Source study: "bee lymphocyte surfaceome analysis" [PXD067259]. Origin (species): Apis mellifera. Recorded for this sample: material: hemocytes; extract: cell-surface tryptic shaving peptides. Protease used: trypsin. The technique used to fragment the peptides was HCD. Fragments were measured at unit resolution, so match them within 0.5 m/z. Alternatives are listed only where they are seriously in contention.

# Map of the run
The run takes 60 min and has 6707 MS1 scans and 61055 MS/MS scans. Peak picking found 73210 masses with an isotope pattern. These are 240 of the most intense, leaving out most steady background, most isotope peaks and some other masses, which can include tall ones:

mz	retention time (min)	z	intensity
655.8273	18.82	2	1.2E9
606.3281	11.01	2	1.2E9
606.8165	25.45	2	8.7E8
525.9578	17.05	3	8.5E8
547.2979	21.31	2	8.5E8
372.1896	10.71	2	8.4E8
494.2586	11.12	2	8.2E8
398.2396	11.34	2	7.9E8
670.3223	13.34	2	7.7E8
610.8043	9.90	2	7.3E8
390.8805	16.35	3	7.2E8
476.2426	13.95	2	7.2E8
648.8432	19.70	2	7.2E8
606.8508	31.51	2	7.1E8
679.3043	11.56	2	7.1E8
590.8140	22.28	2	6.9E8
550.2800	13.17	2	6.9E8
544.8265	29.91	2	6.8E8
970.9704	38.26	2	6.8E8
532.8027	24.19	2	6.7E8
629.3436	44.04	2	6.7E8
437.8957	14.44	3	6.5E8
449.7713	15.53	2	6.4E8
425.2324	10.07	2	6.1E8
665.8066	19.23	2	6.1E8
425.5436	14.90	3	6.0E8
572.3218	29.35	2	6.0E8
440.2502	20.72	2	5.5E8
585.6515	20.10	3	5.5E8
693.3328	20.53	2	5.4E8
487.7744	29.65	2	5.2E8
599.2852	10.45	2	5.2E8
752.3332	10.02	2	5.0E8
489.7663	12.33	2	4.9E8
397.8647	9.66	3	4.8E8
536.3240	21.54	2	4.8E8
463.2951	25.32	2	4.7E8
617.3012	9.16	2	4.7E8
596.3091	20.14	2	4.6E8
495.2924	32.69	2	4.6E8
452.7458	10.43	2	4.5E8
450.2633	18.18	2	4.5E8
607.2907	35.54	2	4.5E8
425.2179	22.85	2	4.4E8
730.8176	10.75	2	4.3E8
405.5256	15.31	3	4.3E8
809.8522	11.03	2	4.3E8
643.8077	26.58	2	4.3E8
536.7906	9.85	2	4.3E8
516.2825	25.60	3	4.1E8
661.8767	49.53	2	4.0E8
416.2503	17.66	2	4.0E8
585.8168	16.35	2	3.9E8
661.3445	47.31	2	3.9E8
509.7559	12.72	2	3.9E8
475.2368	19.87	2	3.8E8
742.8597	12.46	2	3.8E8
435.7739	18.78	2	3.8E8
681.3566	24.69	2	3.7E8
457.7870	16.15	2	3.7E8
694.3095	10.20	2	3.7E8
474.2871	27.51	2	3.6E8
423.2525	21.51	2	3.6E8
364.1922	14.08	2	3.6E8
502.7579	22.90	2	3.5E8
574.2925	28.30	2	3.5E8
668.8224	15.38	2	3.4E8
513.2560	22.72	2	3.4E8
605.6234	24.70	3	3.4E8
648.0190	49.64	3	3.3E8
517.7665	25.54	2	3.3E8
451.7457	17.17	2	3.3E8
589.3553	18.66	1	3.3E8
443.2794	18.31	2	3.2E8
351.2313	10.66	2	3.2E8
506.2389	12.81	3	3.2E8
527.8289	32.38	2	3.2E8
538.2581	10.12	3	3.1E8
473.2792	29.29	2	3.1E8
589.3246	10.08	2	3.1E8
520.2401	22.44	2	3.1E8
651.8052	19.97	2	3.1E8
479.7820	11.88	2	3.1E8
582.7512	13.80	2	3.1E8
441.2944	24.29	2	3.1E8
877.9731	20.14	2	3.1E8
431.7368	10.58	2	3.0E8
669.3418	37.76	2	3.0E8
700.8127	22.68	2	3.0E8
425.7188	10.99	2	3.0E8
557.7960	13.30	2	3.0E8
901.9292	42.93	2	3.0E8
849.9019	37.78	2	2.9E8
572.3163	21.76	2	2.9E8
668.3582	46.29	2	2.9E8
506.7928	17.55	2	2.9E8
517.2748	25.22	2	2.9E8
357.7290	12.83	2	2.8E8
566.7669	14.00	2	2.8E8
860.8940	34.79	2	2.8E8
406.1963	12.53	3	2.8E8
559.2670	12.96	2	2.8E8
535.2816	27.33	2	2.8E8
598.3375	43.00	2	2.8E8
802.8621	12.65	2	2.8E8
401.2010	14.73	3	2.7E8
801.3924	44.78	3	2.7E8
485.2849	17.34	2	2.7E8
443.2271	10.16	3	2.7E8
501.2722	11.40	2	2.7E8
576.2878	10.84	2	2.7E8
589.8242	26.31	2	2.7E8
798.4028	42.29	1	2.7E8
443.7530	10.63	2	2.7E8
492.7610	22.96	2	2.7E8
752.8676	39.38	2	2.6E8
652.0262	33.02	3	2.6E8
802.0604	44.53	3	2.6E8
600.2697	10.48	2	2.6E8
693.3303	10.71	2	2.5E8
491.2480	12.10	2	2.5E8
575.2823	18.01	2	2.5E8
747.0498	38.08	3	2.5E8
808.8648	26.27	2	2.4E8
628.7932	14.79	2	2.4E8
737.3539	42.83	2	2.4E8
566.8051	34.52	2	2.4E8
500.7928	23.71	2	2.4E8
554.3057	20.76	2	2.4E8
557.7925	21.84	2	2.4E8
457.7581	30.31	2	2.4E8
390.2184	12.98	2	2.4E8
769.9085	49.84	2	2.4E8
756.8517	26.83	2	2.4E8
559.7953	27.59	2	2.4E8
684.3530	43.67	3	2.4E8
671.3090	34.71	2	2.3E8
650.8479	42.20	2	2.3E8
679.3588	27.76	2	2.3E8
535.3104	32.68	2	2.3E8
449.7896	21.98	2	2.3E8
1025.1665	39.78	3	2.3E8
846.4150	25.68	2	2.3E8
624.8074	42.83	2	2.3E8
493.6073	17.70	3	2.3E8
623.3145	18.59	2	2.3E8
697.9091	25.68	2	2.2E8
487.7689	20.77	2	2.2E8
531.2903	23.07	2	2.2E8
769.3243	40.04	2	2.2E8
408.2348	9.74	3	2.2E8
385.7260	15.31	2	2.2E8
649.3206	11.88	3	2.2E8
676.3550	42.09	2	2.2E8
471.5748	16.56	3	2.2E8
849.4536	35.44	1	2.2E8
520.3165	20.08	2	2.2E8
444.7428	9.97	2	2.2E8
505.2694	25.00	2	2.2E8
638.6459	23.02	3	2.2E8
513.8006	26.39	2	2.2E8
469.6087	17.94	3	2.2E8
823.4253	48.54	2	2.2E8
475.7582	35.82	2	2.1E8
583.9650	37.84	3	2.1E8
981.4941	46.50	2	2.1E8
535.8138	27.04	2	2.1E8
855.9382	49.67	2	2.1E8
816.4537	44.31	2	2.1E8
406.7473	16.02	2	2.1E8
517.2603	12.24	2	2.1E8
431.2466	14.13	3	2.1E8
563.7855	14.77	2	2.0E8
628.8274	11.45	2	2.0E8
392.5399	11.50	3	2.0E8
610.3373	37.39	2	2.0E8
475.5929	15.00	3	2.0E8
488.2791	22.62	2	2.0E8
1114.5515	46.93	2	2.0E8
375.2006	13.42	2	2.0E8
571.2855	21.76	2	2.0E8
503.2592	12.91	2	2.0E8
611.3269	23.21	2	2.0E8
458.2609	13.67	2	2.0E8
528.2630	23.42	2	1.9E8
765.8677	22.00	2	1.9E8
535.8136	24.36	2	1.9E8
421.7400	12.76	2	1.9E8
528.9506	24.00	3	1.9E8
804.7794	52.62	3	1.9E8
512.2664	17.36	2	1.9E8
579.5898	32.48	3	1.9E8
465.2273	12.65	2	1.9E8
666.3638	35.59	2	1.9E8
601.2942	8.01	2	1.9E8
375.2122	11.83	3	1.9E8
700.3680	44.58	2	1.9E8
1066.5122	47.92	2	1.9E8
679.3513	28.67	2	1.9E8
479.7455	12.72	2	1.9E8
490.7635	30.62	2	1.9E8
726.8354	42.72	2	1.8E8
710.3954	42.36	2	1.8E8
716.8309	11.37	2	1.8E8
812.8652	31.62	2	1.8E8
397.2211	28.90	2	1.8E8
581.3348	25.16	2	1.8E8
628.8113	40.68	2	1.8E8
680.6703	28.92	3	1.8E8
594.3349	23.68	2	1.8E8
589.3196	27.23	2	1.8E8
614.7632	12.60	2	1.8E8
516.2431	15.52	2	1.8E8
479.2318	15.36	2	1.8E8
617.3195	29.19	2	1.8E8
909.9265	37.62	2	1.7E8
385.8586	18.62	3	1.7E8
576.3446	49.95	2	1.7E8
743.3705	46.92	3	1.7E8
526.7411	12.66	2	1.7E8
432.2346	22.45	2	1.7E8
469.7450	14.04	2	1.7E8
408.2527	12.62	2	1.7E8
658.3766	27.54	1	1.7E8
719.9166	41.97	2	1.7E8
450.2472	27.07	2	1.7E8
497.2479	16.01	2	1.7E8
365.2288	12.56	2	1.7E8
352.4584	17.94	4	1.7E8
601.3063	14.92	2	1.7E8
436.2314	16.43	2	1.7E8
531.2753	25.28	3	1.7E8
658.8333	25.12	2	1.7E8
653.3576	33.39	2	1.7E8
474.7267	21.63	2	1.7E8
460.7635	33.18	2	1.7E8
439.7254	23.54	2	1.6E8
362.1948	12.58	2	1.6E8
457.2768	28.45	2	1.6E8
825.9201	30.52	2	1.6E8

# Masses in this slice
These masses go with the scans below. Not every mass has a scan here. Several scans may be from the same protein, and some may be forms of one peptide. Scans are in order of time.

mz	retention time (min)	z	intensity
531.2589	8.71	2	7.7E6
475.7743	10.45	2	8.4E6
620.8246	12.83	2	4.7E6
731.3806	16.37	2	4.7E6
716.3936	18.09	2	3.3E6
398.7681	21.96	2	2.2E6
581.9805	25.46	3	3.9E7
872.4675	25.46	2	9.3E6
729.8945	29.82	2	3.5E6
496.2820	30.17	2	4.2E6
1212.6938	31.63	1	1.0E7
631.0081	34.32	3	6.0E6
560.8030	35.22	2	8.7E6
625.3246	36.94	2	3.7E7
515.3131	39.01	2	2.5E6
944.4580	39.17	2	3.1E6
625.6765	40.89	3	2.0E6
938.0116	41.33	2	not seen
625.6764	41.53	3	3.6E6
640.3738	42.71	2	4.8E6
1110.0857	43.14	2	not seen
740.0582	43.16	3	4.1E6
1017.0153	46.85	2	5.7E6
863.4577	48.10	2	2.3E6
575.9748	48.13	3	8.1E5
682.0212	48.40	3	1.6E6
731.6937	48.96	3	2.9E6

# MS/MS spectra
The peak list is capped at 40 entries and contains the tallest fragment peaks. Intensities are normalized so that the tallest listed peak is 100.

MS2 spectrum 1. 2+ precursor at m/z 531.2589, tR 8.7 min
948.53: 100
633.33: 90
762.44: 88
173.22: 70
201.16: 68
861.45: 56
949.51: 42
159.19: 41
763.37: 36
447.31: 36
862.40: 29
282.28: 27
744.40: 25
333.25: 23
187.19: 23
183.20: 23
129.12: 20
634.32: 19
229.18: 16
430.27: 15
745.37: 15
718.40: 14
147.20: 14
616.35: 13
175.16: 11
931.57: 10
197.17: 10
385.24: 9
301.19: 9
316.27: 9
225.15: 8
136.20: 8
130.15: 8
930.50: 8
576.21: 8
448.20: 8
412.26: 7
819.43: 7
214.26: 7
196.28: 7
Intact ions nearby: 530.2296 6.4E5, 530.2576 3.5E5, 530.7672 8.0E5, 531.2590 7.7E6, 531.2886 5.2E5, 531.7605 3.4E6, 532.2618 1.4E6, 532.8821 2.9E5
What each peak is:
- 147.20: y1 +K
- 333.25: y3 +GE
- 447.31: y4 +N
- 576.21: y5 +E
- 633.33: y6 +G
- 762.44: y7 +E
- 861.45: y8 +V
- 948.53: y9 +S
- 201.16: b2 +IS
- 129.12: y1-H2O
- 316.27: y3-NH3
- 430.27: y4-NH3
- 616.35: y6-NH3
- 744.40: y7-H2O
- 930.50: y9-H2O
- 931.57: y9-NH3
- 183.20: b2-H2O
- 282.28: b3-H2O
- 412.26: b4-NH3
- 173.22: a2
- 448.20: y4 isotope
- 634.32: y6 isotope
- 763.37: y7 isotope
- 862.40: y8 isotope
- 949.51: y9 isotope
Peptide: ISVEGENGEK (confident)

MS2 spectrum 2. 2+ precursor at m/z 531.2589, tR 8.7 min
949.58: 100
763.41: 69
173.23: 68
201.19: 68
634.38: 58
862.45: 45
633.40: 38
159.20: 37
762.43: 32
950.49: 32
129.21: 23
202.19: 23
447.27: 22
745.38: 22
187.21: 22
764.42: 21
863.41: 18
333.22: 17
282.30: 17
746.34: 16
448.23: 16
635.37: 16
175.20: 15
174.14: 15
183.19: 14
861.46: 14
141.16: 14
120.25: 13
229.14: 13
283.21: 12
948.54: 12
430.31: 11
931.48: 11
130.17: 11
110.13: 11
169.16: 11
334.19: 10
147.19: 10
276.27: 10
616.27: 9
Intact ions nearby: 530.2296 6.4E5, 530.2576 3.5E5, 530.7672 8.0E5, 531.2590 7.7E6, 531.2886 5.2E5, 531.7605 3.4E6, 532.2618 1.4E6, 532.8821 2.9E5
The same precursor as scan 1 and at about the same time. The peaks in common include that scan's b2, y1, y3, y4, y6, y7, y8 and y9.
What each peak is:
- 147.19: y1 +K
- 276.27: y2 +E
- 333.22: y3 +G
- 447.27: y4 +N
- 633.40: y6 +GE
- 762.43: y7 +E
- 861.46: y8 +V
- 948.54: y9 +S
- 201.19: b2 +IS
- 129.21: y1-H2O
- 430.31: y4-NH3
- 616.27: y6-NH3
- 745.38: y7-NH3
- 931.48: y9-NH3
- 183.19: b2-H2O
- 282.30: b3-H2O
- 173.23: a2
Peptide: ISVEGENGEK (confident)

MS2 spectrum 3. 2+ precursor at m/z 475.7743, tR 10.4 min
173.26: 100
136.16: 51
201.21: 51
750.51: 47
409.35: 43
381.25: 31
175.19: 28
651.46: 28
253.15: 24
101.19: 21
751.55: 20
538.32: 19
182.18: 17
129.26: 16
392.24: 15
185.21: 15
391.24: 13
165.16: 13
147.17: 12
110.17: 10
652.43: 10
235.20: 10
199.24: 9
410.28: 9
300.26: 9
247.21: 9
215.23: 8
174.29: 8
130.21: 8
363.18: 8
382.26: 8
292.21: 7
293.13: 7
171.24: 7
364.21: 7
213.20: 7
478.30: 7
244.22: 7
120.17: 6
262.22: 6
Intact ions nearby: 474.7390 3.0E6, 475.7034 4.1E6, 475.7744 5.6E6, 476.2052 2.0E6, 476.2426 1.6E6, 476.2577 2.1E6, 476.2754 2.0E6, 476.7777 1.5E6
What each peak is:
- 175.19: y1 +R
- 409.35: y3 +PH
- 538.32: y4 +E
- 651.46: y5 +I
- 750.51: y6 +V
- 201.21: b2 +TV
- 300.26: b3 +V
- 391.24: y3-H2O
- 392.24: y3-NH3
- 173.26: a2
- 110.17: H immonium
- 410.28: y3 isotope
- 652.43: y5 isotope
- 751.55: y6 isotope
Peptide: TVVIEPHR (confident)

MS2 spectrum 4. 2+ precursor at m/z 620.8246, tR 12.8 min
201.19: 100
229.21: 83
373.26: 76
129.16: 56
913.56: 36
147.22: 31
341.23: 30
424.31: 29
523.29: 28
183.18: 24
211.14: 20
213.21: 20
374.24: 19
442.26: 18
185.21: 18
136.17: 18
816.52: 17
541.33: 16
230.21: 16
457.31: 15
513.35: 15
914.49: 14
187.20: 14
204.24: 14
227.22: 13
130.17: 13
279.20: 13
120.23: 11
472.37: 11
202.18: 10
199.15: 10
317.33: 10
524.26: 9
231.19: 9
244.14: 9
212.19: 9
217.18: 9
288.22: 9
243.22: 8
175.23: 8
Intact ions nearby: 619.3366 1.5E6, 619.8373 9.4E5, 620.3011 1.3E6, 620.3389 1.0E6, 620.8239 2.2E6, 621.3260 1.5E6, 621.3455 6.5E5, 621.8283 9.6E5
What each peak is:
- 147.22: y1 +K
- 373.26: y3 +PE
- 472.37: y4 +V
- 816.52: y7 +DQT
- 913.56: y8 +P
- 457.31: y8++
- 229.21: b2 +EV
- 129.16: y1-H2O
- 211.14: b2-H2O
- 201.19: a2
- 374.24: y3 isotope
- 914.49: y8 isotope
Peptide: EVVPDQTVPEK (confident)

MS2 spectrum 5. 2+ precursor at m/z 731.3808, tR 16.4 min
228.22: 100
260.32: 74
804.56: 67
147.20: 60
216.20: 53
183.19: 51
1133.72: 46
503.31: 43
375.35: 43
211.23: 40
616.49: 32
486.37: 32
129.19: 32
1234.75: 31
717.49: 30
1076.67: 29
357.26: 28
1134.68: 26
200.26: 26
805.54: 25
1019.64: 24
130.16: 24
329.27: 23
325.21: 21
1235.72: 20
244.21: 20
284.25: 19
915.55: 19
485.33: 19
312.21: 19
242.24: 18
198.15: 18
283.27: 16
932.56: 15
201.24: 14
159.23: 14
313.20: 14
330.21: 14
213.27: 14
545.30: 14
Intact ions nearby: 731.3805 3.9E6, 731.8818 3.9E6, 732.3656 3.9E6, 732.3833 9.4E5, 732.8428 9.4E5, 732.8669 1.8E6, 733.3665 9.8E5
What each peak is:
- 147.20: y1 +K
- 260.32: y2 +I
- 375.35: y3 +D
- 503.31: y4 +Q
- 616.49: y5 +L
- 717.49: y6 +T
- 804.56: y7 +S
- 932.56: y8 +Q
- 1019.64: y9 +S
- 1076.67: y10 +G
- 1133.72: y11 +G
- 1234.75: y12 +T
- 228.22: b2 +LN
- 329.27: b3 +T
- 129.19: y1-H2O
- 242.24: y2-H2O
- 357.26: y3-H2O
- 485.33: y4-H2O
- 486.37: y4-NH3
- 915.55: y8-NH3
- 211.23: b2-NH3
- 312.21: b3-NH3
- 200.26: a2
- 805.54: y7 isotope
- 1134.68: y11 isotope
- 1235.72: y12 isotope
Peptide: LNTGGSQSTLQDIK (confident)

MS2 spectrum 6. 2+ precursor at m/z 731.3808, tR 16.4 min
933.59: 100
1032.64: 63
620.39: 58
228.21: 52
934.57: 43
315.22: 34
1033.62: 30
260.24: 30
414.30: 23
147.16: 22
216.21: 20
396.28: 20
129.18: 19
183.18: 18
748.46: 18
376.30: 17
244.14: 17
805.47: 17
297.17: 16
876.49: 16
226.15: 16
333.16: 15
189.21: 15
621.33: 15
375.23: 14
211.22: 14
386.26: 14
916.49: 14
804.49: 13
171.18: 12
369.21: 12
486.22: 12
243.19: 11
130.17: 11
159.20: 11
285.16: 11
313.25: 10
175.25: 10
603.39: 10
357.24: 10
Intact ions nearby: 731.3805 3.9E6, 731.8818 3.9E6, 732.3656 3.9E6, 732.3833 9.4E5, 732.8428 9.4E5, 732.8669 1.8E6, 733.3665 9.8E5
The same precursor as scan 5 and at about the same time. Recurring here: that scan's b2, y1, y2, y3 and y7.
What each peak is:
- 147.16: y1 +K
- 260.24: y2 +I
- 375.23: y3 +D
- 804.49: y7
- 228.21: b2 +LN
- 386.26: b4 +TG
- 129.18: y1-H2O
- 243.19: y2-NH3
- 357.24: y3-H2O
- 486.22: y4-NH3
- 211.22: b2-NH3
- 369.21: b4-NH3
Peptide: LNTGGSQSTLQDIK (fairly confident)

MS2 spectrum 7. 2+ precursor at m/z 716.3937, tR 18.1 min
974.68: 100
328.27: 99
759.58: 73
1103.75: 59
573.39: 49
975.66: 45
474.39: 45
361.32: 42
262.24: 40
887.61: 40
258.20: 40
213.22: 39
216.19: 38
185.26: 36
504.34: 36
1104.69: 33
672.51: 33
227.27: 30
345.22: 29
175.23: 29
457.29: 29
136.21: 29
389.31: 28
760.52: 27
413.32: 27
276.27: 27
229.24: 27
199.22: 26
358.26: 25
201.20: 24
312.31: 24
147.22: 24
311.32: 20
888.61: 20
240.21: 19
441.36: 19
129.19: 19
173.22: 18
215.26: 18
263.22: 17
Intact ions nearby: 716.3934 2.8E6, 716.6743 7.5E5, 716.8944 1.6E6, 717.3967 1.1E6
What each peak is:
- 175.23: y1 +R
- 262.24: y2 +S
- 361.32: y3 +V
- 474.39: y4 +I
- 573.39: y5 +V
- 672.51: y6 +V
- 759.58: y7 +S
- 887.61: y8 +Q
- 974.68: y9 +S
- 1103.75: y10 +E
- 201.20: b2 +LS
- 457.29: y4-NH3
- 311.32: b3-H2O
- 312.31: b3-NH3
- 441.36: b4-NH3
- 173.22: a2
- 888.61: y8 isotope
- 975.66: y9 isotope
- 1104.69: y10 isotope
Peptide: LSQESQSVVIVSR (confident)

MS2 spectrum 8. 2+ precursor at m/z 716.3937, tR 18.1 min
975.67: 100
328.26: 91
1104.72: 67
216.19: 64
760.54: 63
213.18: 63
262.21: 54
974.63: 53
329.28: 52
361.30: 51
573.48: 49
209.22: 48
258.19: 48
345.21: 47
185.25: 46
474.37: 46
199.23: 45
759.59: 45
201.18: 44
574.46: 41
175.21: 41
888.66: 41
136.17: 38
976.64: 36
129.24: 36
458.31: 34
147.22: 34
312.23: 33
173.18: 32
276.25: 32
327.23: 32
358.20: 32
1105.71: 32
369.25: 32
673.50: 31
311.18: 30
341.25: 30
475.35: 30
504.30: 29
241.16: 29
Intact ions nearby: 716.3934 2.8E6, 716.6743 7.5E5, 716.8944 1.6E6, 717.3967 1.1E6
Same precursor as scan 7 and at about the same time. Recurring here: that scan's b2, y1, y2, y3, y4, y5, y7 and y9.
What each peak is:
- 175.21: y1 +R
- 262.21: y2 +S
- 361.30: y3 +V
- 474.37: y4 +I
- 573.48: y5 +V
- 759.59: y7 +SV
- 974.63: y9 +SQ
- 201.18: b2 +LS
- 458.31: b4 +QE
- 673.50: b6 +SQ
- 760.54: b7 +S
- 312.23: b3-NH3
- 173.18: a2
Peptide: LSQESQSVVIVSR (confident)

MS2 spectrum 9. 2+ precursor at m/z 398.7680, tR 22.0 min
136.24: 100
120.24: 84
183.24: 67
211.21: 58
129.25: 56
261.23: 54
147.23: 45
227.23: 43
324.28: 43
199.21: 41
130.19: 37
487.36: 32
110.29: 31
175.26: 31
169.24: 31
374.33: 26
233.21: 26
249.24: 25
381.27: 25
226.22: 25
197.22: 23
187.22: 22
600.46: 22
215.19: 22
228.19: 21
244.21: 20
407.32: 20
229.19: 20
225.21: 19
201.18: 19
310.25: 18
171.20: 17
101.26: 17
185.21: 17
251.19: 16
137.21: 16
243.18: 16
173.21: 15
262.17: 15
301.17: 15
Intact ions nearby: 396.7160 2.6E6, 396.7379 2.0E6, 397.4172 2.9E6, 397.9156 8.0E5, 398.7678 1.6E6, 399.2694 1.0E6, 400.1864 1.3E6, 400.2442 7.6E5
What each peak is:
- 147.23: y1 +K
- 261.23: y2 +N
- 374.33: y3 +L
- 487.36: y4 +L
- 600.46: y5 +L
- 197.22: b2 +VP
- 310.25: b3 +L
- 129.25: y1-H2O
- 243.18: y2-H2O
- 169.24: a2
- 244.21: y2-NH3 or y4++
Peptide: VPLLLNK (fairly confident)

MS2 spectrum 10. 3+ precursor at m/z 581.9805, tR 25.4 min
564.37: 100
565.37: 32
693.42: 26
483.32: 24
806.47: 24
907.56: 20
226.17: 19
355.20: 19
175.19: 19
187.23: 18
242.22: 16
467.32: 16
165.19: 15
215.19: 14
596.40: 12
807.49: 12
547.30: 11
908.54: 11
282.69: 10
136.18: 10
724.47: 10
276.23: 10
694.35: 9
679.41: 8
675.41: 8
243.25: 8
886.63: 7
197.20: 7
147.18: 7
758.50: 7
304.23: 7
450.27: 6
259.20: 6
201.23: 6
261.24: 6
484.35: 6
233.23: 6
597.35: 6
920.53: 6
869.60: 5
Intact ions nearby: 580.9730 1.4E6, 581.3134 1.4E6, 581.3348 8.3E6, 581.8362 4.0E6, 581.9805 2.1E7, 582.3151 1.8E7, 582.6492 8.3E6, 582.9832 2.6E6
What each peak is:
- 175.19: y1 +R
- 304.23: y2 +E
- 564.37: y4 +PY
- 282.69: y4++
- 693.42: y5 +E
- 806.47: y6 +L
- 907.56: y7 +T
- 242.22: b2 +LK
- 596.40: b5 +PQE
- 724.47: b6 +Q
- 547.30: y4-NH3
- 675.41: y5-H2O
- 920.53: b8-H2O
- 467.32: y3 or b4
- 136.18: Y immonium
- 565.37: y4 isotope
- 597.35: b5 isotope
- 694.35: y5 isotope
- 807.49: y6 isotope
- 908.54: y7 isotope
Peptide: LKPQEQITLEPYER (confident)

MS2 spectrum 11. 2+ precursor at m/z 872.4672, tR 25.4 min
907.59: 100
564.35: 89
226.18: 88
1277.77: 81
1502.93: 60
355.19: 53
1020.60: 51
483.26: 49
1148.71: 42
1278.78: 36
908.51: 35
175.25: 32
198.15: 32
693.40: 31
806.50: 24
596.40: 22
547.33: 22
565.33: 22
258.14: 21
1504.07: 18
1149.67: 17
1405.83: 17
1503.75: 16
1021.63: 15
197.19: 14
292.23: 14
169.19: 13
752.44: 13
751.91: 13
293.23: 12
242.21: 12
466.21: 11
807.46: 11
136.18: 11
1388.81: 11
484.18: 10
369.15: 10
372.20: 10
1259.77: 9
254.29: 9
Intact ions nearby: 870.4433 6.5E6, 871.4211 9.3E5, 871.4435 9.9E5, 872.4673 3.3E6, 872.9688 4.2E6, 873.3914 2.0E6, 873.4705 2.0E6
Same neutral mass as scan 10, at another charge and at about the same time. Recurring here: that scan's b2, b5, y1, y4, y5, y6 and y7.
What each peak is:
- 175.25: y1 +R
- 564.35: y4 +PYE
- 693.40: y5 +E
- 806.50: y6 +L
- 907.59: y7 +T
- 1020.60: y8 +I
- 1148.71: y9 +Q
- 1277.77: y10 +E
- 1405.83: y11 +Q
- 1502.93: y12 +P
- 751.91: y12++
- 242.21: b2 +LK
- 596.40: b5 +PQE
- 547.33: y4-NH3
- 1388.81: y11-NH3
- 1259.77: b11-H2O or y10-H2O
- 136.18: Y immonium
- 565.33: y4 isotope
- 807.46: y6 isotope
- 908.51: y7 isotope
- 1021.63: y8 isotope
- 1149.67: y9 isotope
- 1278.78: y10 isotope
- 1503.75: y12 isotope
Peptide: LKPQEQITLEPYER (confident)

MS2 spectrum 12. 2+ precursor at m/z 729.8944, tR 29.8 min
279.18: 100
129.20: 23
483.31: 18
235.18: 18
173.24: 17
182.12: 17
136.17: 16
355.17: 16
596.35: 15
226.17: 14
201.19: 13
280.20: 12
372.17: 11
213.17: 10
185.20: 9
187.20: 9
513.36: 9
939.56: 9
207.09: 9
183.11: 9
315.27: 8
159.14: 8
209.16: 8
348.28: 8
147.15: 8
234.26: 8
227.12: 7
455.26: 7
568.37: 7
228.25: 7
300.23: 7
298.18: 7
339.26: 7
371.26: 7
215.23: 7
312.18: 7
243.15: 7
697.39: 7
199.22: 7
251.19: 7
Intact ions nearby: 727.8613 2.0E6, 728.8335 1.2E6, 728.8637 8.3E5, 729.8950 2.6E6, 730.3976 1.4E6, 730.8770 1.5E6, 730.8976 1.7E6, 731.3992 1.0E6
What each peak is:
- 182.12: y1 +Y
- 279.18: y2 +P
- 339.26: b3 +LKP
- 596.35: b5 +QE
- 568.37: a5
- 136.17: Y immonium
Peptide: LKPQEQITLEPY (tentative)

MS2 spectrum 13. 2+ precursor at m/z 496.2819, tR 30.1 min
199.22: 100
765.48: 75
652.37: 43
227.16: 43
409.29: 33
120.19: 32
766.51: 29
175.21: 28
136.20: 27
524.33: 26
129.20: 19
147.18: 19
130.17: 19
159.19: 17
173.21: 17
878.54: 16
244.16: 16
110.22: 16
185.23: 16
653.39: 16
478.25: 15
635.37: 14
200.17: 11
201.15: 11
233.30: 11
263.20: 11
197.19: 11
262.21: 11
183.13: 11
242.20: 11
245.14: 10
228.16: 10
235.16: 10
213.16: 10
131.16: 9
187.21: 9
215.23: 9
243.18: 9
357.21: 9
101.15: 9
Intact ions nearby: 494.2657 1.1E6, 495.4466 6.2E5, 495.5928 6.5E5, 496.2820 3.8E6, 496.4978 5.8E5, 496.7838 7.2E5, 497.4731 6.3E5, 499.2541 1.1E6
What each peak is:
- 175.21: y1 +R
- 262.21: y2 +S
- 409.29: y3 +F
- 524.33: y4 +D
- 652.37: y5 +Q
- 765.48: y6 +L
- 878.54: y7 +L
- 227.16: b2 +LL
- 244.16: y2-H2O
- 635.37: y5-NH3
- 199.22: a2
- 120.19: F immonium
- 653.39: y5 isotope
- 766.51: y6 isotope
Peptide: LLLQDFSR (confident)

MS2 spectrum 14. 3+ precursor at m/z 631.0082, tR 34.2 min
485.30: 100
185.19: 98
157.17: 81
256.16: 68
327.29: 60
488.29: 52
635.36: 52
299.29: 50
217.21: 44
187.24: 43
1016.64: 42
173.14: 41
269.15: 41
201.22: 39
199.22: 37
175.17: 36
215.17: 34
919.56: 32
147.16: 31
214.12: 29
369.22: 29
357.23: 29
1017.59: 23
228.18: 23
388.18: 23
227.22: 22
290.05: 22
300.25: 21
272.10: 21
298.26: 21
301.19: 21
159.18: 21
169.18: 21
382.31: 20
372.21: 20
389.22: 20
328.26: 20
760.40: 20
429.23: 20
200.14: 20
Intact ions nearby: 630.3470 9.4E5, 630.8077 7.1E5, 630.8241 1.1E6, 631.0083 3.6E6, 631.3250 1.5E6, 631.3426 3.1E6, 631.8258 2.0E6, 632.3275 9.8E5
What each peak is:
- 147.16: y1 +K
- 388.18: y4 +PGS
- 485.30: y5 +P
- 185.19: b2 +LA
- 256.16: b3 +A
- 327.29: b4 +A
- 157.17: a2
- 228.18: a3
Peptide: LAAAILGGVDQIHM(+15.99)PPGSK (fairly confident)

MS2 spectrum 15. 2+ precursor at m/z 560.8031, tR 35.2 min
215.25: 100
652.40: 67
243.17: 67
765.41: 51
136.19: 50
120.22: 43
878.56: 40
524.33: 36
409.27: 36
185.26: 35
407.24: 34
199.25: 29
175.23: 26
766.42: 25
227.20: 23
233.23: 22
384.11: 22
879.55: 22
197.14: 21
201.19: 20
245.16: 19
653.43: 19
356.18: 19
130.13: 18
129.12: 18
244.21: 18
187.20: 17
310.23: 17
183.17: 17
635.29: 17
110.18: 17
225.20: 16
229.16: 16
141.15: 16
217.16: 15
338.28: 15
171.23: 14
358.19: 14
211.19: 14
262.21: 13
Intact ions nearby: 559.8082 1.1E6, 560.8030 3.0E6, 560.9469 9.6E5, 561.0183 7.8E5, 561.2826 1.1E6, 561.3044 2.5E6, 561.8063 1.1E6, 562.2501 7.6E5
Compared with scan 13, this peptide measures about 129.04 Da heavier. The peaks in common include scan 13's y1, y2, y3, y4, y5, y6 and y7. Moved by the same mass: scan 13's b2 to 356.18 (b3 here).
What each peak is:
- 175.23: y1 +R
- 262.21: y2 +S
- 409.27: y3 +F
- 524.33: y4 +D
- 652.40: y5 +Q
- 765.41: y6 +L
- 878.56: y7 +L
- 243.17: b2 +EL
- 356.18: b3 +L
- 245.16: y2-NH3
- 635.29: y5-NH3
- 225.20: b2-H2O
- 338.28: b3-H2O
- 215.25: a2
- 120.22: F immonium
- 653.43: y5 isotope
- 766.42: y6 isotope
- 879.55: y7 isotope
Peptide: ELLLQDFSR (confident)

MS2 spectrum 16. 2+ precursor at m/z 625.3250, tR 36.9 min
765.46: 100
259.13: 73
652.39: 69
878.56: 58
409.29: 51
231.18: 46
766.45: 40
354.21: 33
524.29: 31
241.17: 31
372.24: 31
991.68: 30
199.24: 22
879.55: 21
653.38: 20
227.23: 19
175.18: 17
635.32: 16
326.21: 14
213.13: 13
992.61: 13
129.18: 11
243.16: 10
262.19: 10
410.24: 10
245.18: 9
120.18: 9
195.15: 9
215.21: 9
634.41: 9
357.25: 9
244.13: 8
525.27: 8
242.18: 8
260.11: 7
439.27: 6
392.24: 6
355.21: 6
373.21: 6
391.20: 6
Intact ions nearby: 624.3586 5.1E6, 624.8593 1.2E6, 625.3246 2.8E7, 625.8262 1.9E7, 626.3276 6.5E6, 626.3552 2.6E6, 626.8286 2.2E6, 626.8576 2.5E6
Against scan 15, this peptide measures about 129.04 Da heavier. Recurring here: that scan's y1, y2, y3, y4, y5, y6 and y7. Shifted by that mass: that scan's b2 to 372.24 (b3 here).
What each peak is:
- 175.18: y1 +R
- 262.19: y2 +S
- 409.29: y3 +F
- 524.29: y4 +D
- 652.39: y5 +Q
- 765.46: y6 +L
- 878.56: y7 +L
- 991.68: y8 +L
- 259.13: b2 +EE
- 372.24: b3 +L
- 245.18: y2-NH3
- 391.20: y3-H2O
- 392.24: y3-NH3
- 634.41: y5-H2O
- 635.32: y5-NH3
- 241.17: b2-H2O
- 354.21: b3-H2O
- 231.18: a2
- 120.18: F immonium
- 373.21: b3 isotope
- 410.24: y3 isotope
- 525.27: y4 isotope
- 653.38: y5 isotope
- 766.45: y6 isotope
- 879.55: y7 isotope
- 992.61: y8 isotope
Peptide: EELLLQDFSR (confident)

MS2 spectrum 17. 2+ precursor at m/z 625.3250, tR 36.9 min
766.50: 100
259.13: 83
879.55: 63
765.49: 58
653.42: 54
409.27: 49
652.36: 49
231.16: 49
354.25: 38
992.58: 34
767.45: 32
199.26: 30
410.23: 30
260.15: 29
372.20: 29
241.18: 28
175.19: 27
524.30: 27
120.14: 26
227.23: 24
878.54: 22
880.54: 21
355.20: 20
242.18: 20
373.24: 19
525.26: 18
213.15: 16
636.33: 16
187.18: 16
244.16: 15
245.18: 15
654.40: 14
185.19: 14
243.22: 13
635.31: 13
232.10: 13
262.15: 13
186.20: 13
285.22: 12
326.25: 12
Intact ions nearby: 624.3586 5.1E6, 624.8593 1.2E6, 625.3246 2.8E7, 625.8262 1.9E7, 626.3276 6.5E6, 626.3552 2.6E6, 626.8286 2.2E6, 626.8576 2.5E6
The same precursor as scan 16 and at about the same time. Recurring here: scan 16's b3, y1, y2, y3, y4, y5, y6 and y7.
What each peak is:
- 175.19: y1 +R
- 262.15: y2 +S
- 409.27: y3 +F
- 524.30: y4 +D
- 652.36: y5 +Q
- 765.49: y6 +L
- 878.54: y7 +L
- 259.13: b2 +EE
- 372.20: b3 +L
- 244.16: y2-H2O
- 635.31: y5-NH3
- 241.18: b2-H2O
- 354.25: b3-H2O
- 231.16: a2
- 120.14: F immonium
Peptide: EELLLQDFSR (confident)

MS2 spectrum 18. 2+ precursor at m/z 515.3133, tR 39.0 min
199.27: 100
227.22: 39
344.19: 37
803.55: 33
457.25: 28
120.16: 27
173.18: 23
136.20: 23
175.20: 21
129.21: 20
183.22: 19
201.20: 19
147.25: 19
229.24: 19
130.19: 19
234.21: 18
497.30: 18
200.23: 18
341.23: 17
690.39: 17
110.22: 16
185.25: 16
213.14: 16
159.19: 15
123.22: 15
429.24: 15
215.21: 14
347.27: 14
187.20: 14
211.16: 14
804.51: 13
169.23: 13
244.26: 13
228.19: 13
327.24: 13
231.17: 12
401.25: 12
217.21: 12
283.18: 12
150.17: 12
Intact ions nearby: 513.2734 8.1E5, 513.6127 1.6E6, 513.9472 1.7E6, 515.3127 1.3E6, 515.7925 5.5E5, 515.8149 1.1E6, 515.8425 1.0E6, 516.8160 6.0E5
What each peak is:
- 147.25: y1 +K
- 234.21: y2 +S
- 347.27: y3 +L
- 690.39: y6 +DDL
- 803.55: y7 +I
- 227.22: b2 +II
- 129.21: y1-H2O
- 217.21: y2-NH3
- 199.27: a2
- 804.51: y7 isotope
Peptide: IIIDDLLSK (confident)

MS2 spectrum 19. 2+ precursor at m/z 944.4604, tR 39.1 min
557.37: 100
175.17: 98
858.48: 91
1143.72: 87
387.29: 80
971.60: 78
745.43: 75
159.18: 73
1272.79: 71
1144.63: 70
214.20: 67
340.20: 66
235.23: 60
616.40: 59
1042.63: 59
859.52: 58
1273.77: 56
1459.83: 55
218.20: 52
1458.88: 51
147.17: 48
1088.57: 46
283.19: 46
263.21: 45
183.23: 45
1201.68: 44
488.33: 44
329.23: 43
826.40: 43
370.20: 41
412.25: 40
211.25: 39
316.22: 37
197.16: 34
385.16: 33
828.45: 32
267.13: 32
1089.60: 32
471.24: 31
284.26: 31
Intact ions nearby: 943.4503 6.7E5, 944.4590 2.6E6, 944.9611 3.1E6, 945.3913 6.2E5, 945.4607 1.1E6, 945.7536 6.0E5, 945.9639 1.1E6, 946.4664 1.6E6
What each peak is:
- 175.17: y1 +R
- 387.29: y3 +PD
- 488.33: y4 +T
- 858.48: y7 +LEQ
- 971.60: y8 +I
- 1042.63: y9 +A
- 1143.72: y10 +T
- 1272.79: y11 +E
- 1458.88: y12 +W
- 214.20: b2 +VN
- 197.16: b2-NH3
- 283.19: b3-H2O
- 412.25: b4-H2O
- 828.45: b7-H2O
- 616.40: y5 or b5
- 745.43: y6 or b6
- 159.18: W immonium
- 859.52: y7 isotope
- 1144.63: y10 isotope
- 1273.77: y11 isotope
- 1459.83: y12 isotope
Peptide: VNSEWETAILEQTPDR (confident)

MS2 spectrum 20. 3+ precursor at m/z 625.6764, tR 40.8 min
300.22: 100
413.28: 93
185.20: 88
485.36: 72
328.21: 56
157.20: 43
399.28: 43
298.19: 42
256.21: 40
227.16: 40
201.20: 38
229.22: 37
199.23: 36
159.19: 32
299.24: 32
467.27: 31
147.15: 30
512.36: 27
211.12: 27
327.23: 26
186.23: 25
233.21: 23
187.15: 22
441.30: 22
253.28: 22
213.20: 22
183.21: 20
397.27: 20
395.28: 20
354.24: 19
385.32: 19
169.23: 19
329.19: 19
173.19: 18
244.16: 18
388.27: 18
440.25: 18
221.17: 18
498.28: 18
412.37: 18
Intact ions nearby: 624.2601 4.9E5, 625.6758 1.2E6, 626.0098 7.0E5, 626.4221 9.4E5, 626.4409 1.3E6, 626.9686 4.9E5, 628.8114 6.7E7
Relative to scan 14, the neutral mass is about 16.00 Da lighter. Recurring here: scan 14's b2, b3, b4, y1, y4 and y5.
What each peak is:
- 147.15: y1 +K
- 388.27: y4 +PGS
- 485.36: y5 +P
- 185.20: b2 +LA
- 256.21: b3 +A
- 327.23: b4 +A
- 440.25: b5 +I
- 441.30: b10++
- 157.20: a2
- 412.37: a5
Peptide: LAAAILGGVDQIHMPPGSK (fairly confident)

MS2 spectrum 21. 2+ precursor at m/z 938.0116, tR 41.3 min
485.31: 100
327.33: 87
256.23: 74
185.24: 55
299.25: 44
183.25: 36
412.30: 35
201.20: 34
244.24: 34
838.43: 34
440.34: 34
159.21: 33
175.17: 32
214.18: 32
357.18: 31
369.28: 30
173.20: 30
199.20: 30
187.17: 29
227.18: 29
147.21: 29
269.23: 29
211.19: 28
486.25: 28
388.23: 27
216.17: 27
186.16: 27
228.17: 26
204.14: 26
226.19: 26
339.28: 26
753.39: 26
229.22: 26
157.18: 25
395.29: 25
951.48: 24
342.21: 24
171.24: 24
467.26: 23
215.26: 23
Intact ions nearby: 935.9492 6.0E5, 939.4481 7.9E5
Same neutral mass as scan 20, at another charge. Shared peaks include that scan's b2, b3, b4, b5, y1, y4 and y5.
What each peak is:
- 147.21: y1 +K
- 388.23: y4 +PGS
- 485.31: y5 +P
- 753.39: y7 +HM
- 185.24: b2 +LA
- 256.23: b3 +A
- 327.33: b4 +A
- 440.34: b5 +I
- 216.17: y2-H2O
- 467.26: y5-H2O
- 157.18: a2
- 299.25: a4
- 412.30: a5
- 486.25: y5 isotope
Peptide: LAAAILGGVDQIHMPPGSK (fairly confident)

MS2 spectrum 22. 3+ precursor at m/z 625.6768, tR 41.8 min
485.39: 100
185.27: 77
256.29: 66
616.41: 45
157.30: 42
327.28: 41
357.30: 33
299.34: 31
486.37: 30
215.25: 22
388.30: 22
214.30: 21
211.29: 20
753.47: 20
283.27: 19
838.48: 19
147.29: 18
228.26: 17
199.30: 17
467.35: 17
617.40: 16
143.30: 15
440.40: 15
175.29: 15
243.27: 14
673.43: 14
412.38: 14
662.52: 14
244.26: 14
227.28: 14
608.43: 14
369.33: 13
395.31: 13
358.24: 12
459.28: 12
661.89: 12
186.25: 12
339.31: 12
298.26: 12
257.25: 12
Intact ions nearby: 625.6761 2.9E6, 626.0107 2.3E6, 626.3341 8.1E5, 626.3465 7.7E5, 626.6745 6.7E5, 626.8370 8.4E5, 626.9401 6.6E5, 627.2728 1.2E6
Same neutral mass as scan 21, at another charge and at about the same time. Recurring here: scan 21's b2, b3, b4, b5, y1, y4, y5 and y7.
What each peak is:
- 147.29: y1 +K
- 388.30: y4 +PGS
- 485.39: y5 +P
- 243.27: y5++
- 616.41: y6 +M
- 753.47: y7 +H
- 661.89: y13++
- 185.27: b2 +LA
- 256.29: b3 +A
- 327.28: b4 +A
- 440.40: b5 +I
- 467.35: y5-H2O
- 157.30: a2
- 228.26: a3
- 299.34: a4
- 412.38: a5
- 486.37: y5 isotope
- 617.40: y6 isotope
Peptide: LAAAILGGVDQIHMPPGSK (confident)

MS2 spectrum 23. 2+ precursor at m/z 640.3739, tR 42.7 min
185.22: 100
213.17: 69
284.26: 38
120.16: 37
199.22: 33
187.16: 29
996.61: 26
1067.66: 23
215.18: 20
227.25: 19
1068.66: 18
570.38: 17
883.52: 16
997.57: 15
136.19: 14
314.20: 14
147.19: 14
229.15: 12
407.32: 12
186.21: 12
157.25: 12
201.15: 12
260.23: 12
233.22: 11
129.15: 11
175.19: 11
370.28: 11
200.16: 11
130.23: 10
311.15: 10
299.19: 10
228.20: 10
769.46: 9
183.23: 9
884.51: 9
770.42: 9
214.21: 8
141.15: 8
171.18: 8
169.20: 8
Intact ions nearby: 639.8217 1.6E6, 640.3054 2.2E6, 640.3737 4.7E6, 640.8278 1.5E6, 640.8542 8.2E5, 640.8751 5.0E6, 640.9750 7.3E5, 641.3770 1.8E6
What each peak is:
- 147.19: y1 +K
- 260.23: y2 +L
- 407.32: y3 +F
- 570.38: y4 +Y
- 769.46: y6 +AQ
- 883.52: y7 +N
- 996.61: y8 +L
- 1067.66: y9 +A
- 213.17: b2 +IV
- 284.26: b3 +A
- 129.15: y1-H2O
- 185.22: a2
- 120.16: F immonium
- 136.19: Y immonium
- 884.51: y7 isotope
- 997.57: y8 isotope
- 1068.66: y9 isotope
Peptide: IVALNAQYFLK (confident)

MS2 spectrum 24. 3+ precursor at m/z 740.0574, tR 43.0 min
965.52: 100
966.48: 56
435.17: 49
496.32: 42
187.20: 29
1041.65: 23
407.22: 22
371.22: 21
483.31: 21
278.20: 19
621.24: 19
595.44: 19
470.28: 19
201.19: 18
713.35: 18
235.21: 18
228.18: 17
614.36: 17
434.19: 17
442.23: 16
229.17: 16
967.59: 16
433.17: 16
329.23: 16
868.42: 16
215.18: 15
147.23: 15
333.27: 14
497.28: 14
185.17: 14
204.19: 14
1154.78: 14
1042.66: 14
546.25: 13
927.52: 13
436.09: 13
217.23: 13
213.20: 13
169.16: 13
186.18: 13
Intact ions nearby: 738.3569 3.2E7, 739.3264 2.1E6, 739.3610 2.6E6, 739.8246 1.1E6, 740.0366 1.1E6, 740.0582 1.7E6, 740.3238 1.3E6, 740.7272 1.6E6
What each peak is:
- 147.23: y1 +K
- 333.27: y3 +GE
- 496.32: y4 +Y
- 595.44: y5 +V
- 868.42: y8 +GSE
- 435.17: y8++
- 965.52: y9 +P
- 614.36: b6
- 713.35: b7 +V
- 927.52: b9 +TL
- 1041.65: b10 +N
- 1154.78: b11 +L
- 169.16: b2-NH3
- 483.31: b5-H2O or y9++
- 497.28: y4 isotope
- 966.48: y9 isotope
- 1042.66: b10 isotope
Peptide: GKEDALVTLNLVPGSEVYGEK (confident)

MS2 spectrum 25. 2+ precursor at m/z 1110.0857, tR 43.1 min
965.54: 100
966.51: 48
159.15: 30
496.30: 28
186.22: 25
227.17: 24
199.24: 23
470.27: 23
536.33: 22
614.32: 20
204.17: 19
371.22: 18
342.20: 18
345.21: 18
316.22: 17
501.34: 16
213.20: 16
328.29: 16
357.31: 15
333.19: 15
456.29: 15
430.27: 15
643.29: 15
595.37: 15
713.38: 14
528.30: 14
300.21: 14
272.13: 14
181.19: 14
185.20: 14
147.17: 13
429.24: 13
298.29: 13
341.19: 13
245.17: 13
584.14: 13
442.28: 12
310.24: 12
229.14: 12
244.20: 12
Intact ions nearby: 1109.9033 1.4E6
What each peak is:
- 147.17: y1 +K
- 333.19: y3 +GE
- 496.30: y4 +Y
- 595.37: y5 +V
- 965.54: y9
- 186.22: b2 +GK
- 430.27: b4 +ED
- 501.34: b5 +A
- 614.32: b6 +L
- 713.38: b7 +V
- 316.22: y3-NH3
- 298.29: b3-NH3
- 966.51: y9 isotope
Peptide: GKEDALVTLNLVPGSEVYGEK as its M+1 isotope (confident)

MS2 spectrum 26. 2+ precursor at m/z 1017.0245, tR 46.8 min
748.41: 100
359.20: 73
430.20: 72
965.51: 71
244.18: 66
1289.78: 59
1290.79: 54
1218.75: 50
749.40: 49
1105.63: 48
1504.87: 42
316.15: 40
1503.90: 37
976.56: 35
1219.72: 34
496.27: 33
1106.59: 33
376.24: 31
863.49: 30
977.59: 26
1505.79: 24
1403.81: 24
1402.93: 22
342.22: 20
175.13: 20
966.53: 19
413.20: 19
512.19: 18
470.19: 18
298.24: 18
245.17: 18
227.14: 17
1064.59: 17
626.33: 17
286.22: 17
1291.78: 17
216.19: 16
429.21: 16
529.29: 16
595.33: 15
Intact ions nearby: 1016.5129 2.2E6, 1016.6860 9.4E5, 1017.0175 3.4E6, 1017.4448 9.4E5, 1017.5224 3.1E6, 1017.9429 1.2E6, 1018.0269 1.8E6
Compared with scan 24, this peptide measures about 185.12 Da lighter. Shared peaks include that scan's y4, y5 and y9. Shifted by that mass: scan 24's b6 to 429.21 (b4 here).
What each peak is:
- 496.27: y4
- 595.33: y5 +V
- 965.51: y9
- 1064.59: y10 +V
- 316.15: b3 +EDA
- 429.21: b4 +L
- 227.14: b2-H2O
- 298.24: b3-H2O
- 966.53: y9 isotope
Peptide: EDALVTLNLVPGSEVYGEK (confident)

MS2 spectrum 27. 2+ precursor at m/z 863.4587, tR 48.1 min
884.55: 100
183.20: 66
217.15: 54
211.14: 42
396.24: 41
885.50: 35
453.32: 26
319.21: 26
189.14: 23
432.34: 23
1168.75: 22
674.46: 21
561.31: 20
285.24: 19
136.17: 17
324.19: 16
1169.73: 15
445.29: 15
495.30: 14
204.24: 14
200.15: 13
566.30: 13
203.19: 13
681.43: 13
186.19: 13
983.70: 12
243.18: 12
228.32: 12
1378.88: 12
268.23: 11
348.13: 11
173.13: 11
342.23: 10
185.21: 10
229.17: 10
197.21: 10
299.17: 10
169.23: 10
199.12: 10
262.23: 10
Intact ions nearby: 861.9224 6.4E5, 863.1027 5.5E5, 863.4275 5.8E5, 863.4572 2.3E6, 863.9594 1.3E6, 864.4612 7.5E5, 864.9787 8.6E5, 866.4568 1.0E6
What each peak is:
- 204.24: y2 +GK
- 319.21: y3 +D
- 432.34: y4 +I
- 561.31: y5 +E
- 674.46: y6 +L
- 884.55: y8 +PI
- 983.70: y9 +V
- 1168.75: y11 +GQ
- 1378.88: y13 +PL
- 217.15: b2 +SE
- 348.13: b3 +M
- 445.29: b4 +P
- 186.19: y2-H2O
- 199.12: b2-H2O
- 200.15: b2-NH3
- 189.14: a2
- 885.50: y8 isotope
- 1169.73: y11 isotope
Peptide: SEMPLGQVPILEIDGK (confident)

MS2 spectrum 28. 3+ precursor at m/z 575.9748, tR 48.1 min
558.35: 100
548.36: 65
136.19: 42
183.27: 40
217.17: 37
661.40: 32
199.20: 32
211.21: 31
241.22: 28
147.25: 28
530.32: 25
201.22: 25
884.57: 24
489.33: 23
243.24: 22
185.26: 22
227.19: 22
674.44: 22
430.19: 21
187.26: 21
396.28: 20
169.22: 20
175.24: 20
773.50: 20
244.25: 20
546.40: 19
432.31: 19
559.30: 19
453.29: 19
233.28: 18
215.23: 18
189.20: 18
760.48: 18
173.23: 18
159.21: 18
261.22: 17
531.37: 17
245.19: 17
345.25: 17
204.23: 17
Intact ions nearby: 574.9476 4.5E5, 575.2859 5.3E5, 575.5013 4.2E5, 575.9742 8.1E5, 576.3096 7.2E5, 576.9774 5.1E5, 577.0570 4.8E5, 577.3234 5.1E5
Same neutral mass as scan 27, at another charge and at about the same time. Shared peaks include scan 27's b2, y2, y4, y6 and y8.
What each peak is:
- 147.25: y1 +K
- 204.23: y2 +G
- 432.31: y4 +ID
- 674.44: y6 +LE
- 884.57: y8 +PI
- 217.17: b2 +SE
- 558.35: b5 +MPL
- 199.20: b2-H2O
- 189.20: a2
- 530.32: a5
- 559.30: b5 isotope
Peptide: SEMPLGQVPILEIDGK (fairly confident)

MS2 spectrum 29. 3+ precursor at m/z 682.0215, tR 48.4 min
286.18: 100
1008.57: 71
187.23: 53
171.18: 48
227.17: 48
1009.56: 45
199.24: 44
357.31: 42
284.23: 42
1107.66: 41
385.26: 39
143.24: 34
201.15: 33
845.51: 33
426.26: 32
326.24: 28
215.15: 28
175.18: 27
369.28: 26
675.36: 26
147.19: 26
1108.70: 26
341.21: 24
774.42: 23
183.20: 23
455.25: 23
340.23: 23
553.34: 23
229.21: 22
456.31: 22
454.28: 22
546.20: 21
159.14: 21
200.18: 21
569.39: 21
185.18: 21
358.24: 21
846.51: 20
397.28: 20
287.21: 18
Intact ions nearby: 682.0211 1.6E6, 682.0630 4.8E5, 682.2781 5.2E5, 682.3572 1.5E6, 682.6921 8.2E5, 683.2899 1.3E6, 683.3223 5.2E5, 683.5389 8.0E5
What each peak is:
- 175.18: y1 +R
- 546.20: y4 +FSH
- 675.36: y5 +E
- 774.42: y6 +V
- 845.51: y7 +A
- 1008.57: y8 +Y
- 1107.66: y9 +V
- 171.18: b2 +VA
- 286.18: b3 +D
- 385.26: b4 +V
- 143.24: a2
- 357.31: a4
- 846.51: y7 isotope
- 1009.56: y8 isotope
- 1108.70: y9 isotope
Peptide: VADVVGPEGLVYAVEFSHR (confident)

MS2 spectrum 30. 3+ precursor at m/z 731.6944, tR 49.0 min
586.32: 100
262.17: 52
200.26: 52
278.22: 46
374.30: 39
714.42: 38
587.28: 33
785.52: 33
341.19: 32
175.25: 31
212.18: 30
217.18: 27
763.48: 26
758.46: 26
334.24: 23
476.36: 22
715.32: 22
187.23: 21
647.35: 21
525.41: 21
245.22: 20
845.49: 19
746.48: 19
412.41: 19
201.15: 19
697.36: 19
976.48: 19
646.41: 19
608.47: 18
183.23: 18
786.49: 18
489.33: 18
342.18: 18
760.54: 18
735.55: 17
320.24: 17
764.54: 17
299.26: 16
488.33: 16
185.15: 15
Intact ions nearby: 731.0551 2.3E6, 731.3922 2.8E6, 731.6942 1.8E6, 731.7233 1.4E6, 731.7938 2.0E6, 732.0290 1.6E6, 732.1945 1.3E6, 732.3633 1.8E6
What each peak is:
- 175.25: y1 +R
- 374.30: y3 +QA
- 489.33: y4 +D
- 586.32: y5 +P
- 714.42: y6 +Q
- 785.52: y7 +A
- 245.22: b2 +ML
- 647.35: b6
- 976.48: b9 +DTI
- 697.36: y6-NH3
- 845.49: b8-H2O
- 646.41: b12-H2O++
- 217.18: a2
- 587.28: y5 isotope
- 715.32: y6 isotope
- 786.49: y7 isotope
Peptide: MLVGM(+15.99)VDTIFADVAQPDQAR (fairly confident); M(+15.99)LVGMVDTIFADVAQPDQAR (doubtful)
The fragments leave the site open.

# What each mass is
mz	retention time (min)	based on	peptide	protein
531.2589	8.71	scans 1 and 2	ISVEGENGEK	rRNA 2'-O-methyltransferase fibrillarin (A0A7M7TFY8)
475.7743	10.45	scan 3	TVVIEPHR	rRNA 2'-O-methyltransferase fibrillarin (A0A7M7TFY8)
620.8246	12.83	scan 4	EVVPDQTVPEK	Nuclear pore complex protein Nup160 homolog (A0A7M7MMG7)
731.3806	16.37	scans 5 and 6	LNTGGSQSTLQDIK	Nuclear pore complex protein Nup160 homolog (A0A7M7MMG7)
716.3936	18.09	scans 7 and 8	LSQESQSVVIVSR	Nuclear pore complex protein Nup160 homolog (A0A7M7MMG7)
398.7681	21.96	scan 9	VPLLLNK	GstS1
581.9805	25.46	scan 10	LKPQEQITLEPYER	rRNA 2'-O-methyltransferase fibrillarin (A0A7M7TFY8)
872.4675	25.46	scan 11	LKPQEQITLEPYER	rRNA 2'-O-methyltransferase fibrillarin (A0A7M7TFY8)
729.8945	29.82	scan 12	LKPQEQITLEPY (uncertain)	rRNA 2'-O-methyltransferase fibrillarin (A0A7M7TFY8), if the peptide is right
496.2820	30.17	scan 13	LLLQDFSR	Translocon-associated protein subunit gamma (U3KR34)
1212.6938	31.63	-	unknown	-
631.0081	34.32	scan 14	LAAAILGGVDQIHM(+15.99)PPGSK	rRNA 2'-O-methyltransferase fibrillarin (A0A7M7TFY8)
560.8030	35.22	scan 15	ELLLQDFSR	Translocon-associated protein subunit gamma (U3KR34)
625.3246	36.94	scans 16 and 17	EELLLQDFSR	Translocon-associated protein subunit gamma (U3KR34)
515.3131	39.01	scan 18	IIIDDLLSK	Nuclear pore complex protein Nup160 homolog (A0A7M7MMG7)
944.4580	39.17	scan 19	VNSEWETAILEQTPDR	Nuclear pore complex protein Nup160 homolog (A0A7M7MMG7)
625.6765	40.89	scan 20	LAAAILGGVDQIHMPPGSK	rRNA 2'-O-methyltransferase fibrillarin (A0A7M7TFY8)
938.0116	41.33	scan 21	LAAAILGGVDQIHMPPGSK	rRNA 2'-O-methyltransferase fibrillarin (A0A7M7TFY8)
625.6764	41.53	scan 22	LAAAILGGVDQIHMPPGSK	rRNA 2'-O-methyltransferase fibrillarin (A0A7M7TFY8)
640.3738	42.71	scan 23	IVALNAQYFLK	rRNA 2'-O-methyltransferase fibrillarin (A0A7M7TFY8)
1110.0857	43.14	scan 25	GKEDALVTLNLVPGSEVYGEK as its M+1 isotope	rRNA 2'-O-methyltransferase fibrillarin (A0A7M7TFY8)
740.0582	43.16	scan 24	GKEDALVTLNLVPGSEVYGEK	rRNA 2'-O-methyltransferase fibrillarin (A0A7M7TFY8)
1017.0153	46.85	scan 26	EDALVTLNLVPGSEVYGEK	rRNA 2'-O-methyltransferase fibrillarin (A0A7M7TFY8)
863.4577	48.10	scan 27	SEMPLGQVPILEIDGK	GstS1
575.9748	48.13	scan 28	SEMPLGQVPILEIDGK	GstS1
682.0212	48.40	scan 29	VADVVGPEGLVYAVEFSHR	rRNA 2'-O-methyltransferase fibrillarin (A0A7M7TFY8)
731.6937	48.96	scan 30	MLVGM(+15.99)VDTIFADVAQPDQAR (site uncertain)	rRNA 2'-O-methyltransferase fibrillarin (A0A7M7TFY8)

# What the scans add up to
- Scans 1, 2, 3, 10, 11, 14, 20, 21, 22, 23, 24, 25, 26, 29 and 30: 9 peptides of rRNA 2'-O-methyltransferase fibrillarin (551992, A0A7M7TFY8). These scans cover residues 73-80, 89-109, 111-120, 133-151, 166-184, 214-244 and 280-293 of its 310 residues. Scan 12 may belong here too.
- Scans 4, 5, 6, 7, 8, 18 and 19: 5 peptides of Nuclear pore complex protein Nup160 homolog (LOC725332, A0A7M7MMG7). These scans cover residues 10-20, 26-39, 392-407, 605-613 and 1078-1090 of its 1410 residues.
- Scans 9, 27 and 28: 2 peptides of glutathione transferase (GstS1, C3VMN1). These scans cover residues 44-59 and 125-131 of its 204 residues.
- Scans 13, 15, 16 and 17: 3 peptides of Translocon-associated protein subunit gamma (552295, U3KR34). These scans cover residues 12-21 of its 182 residues.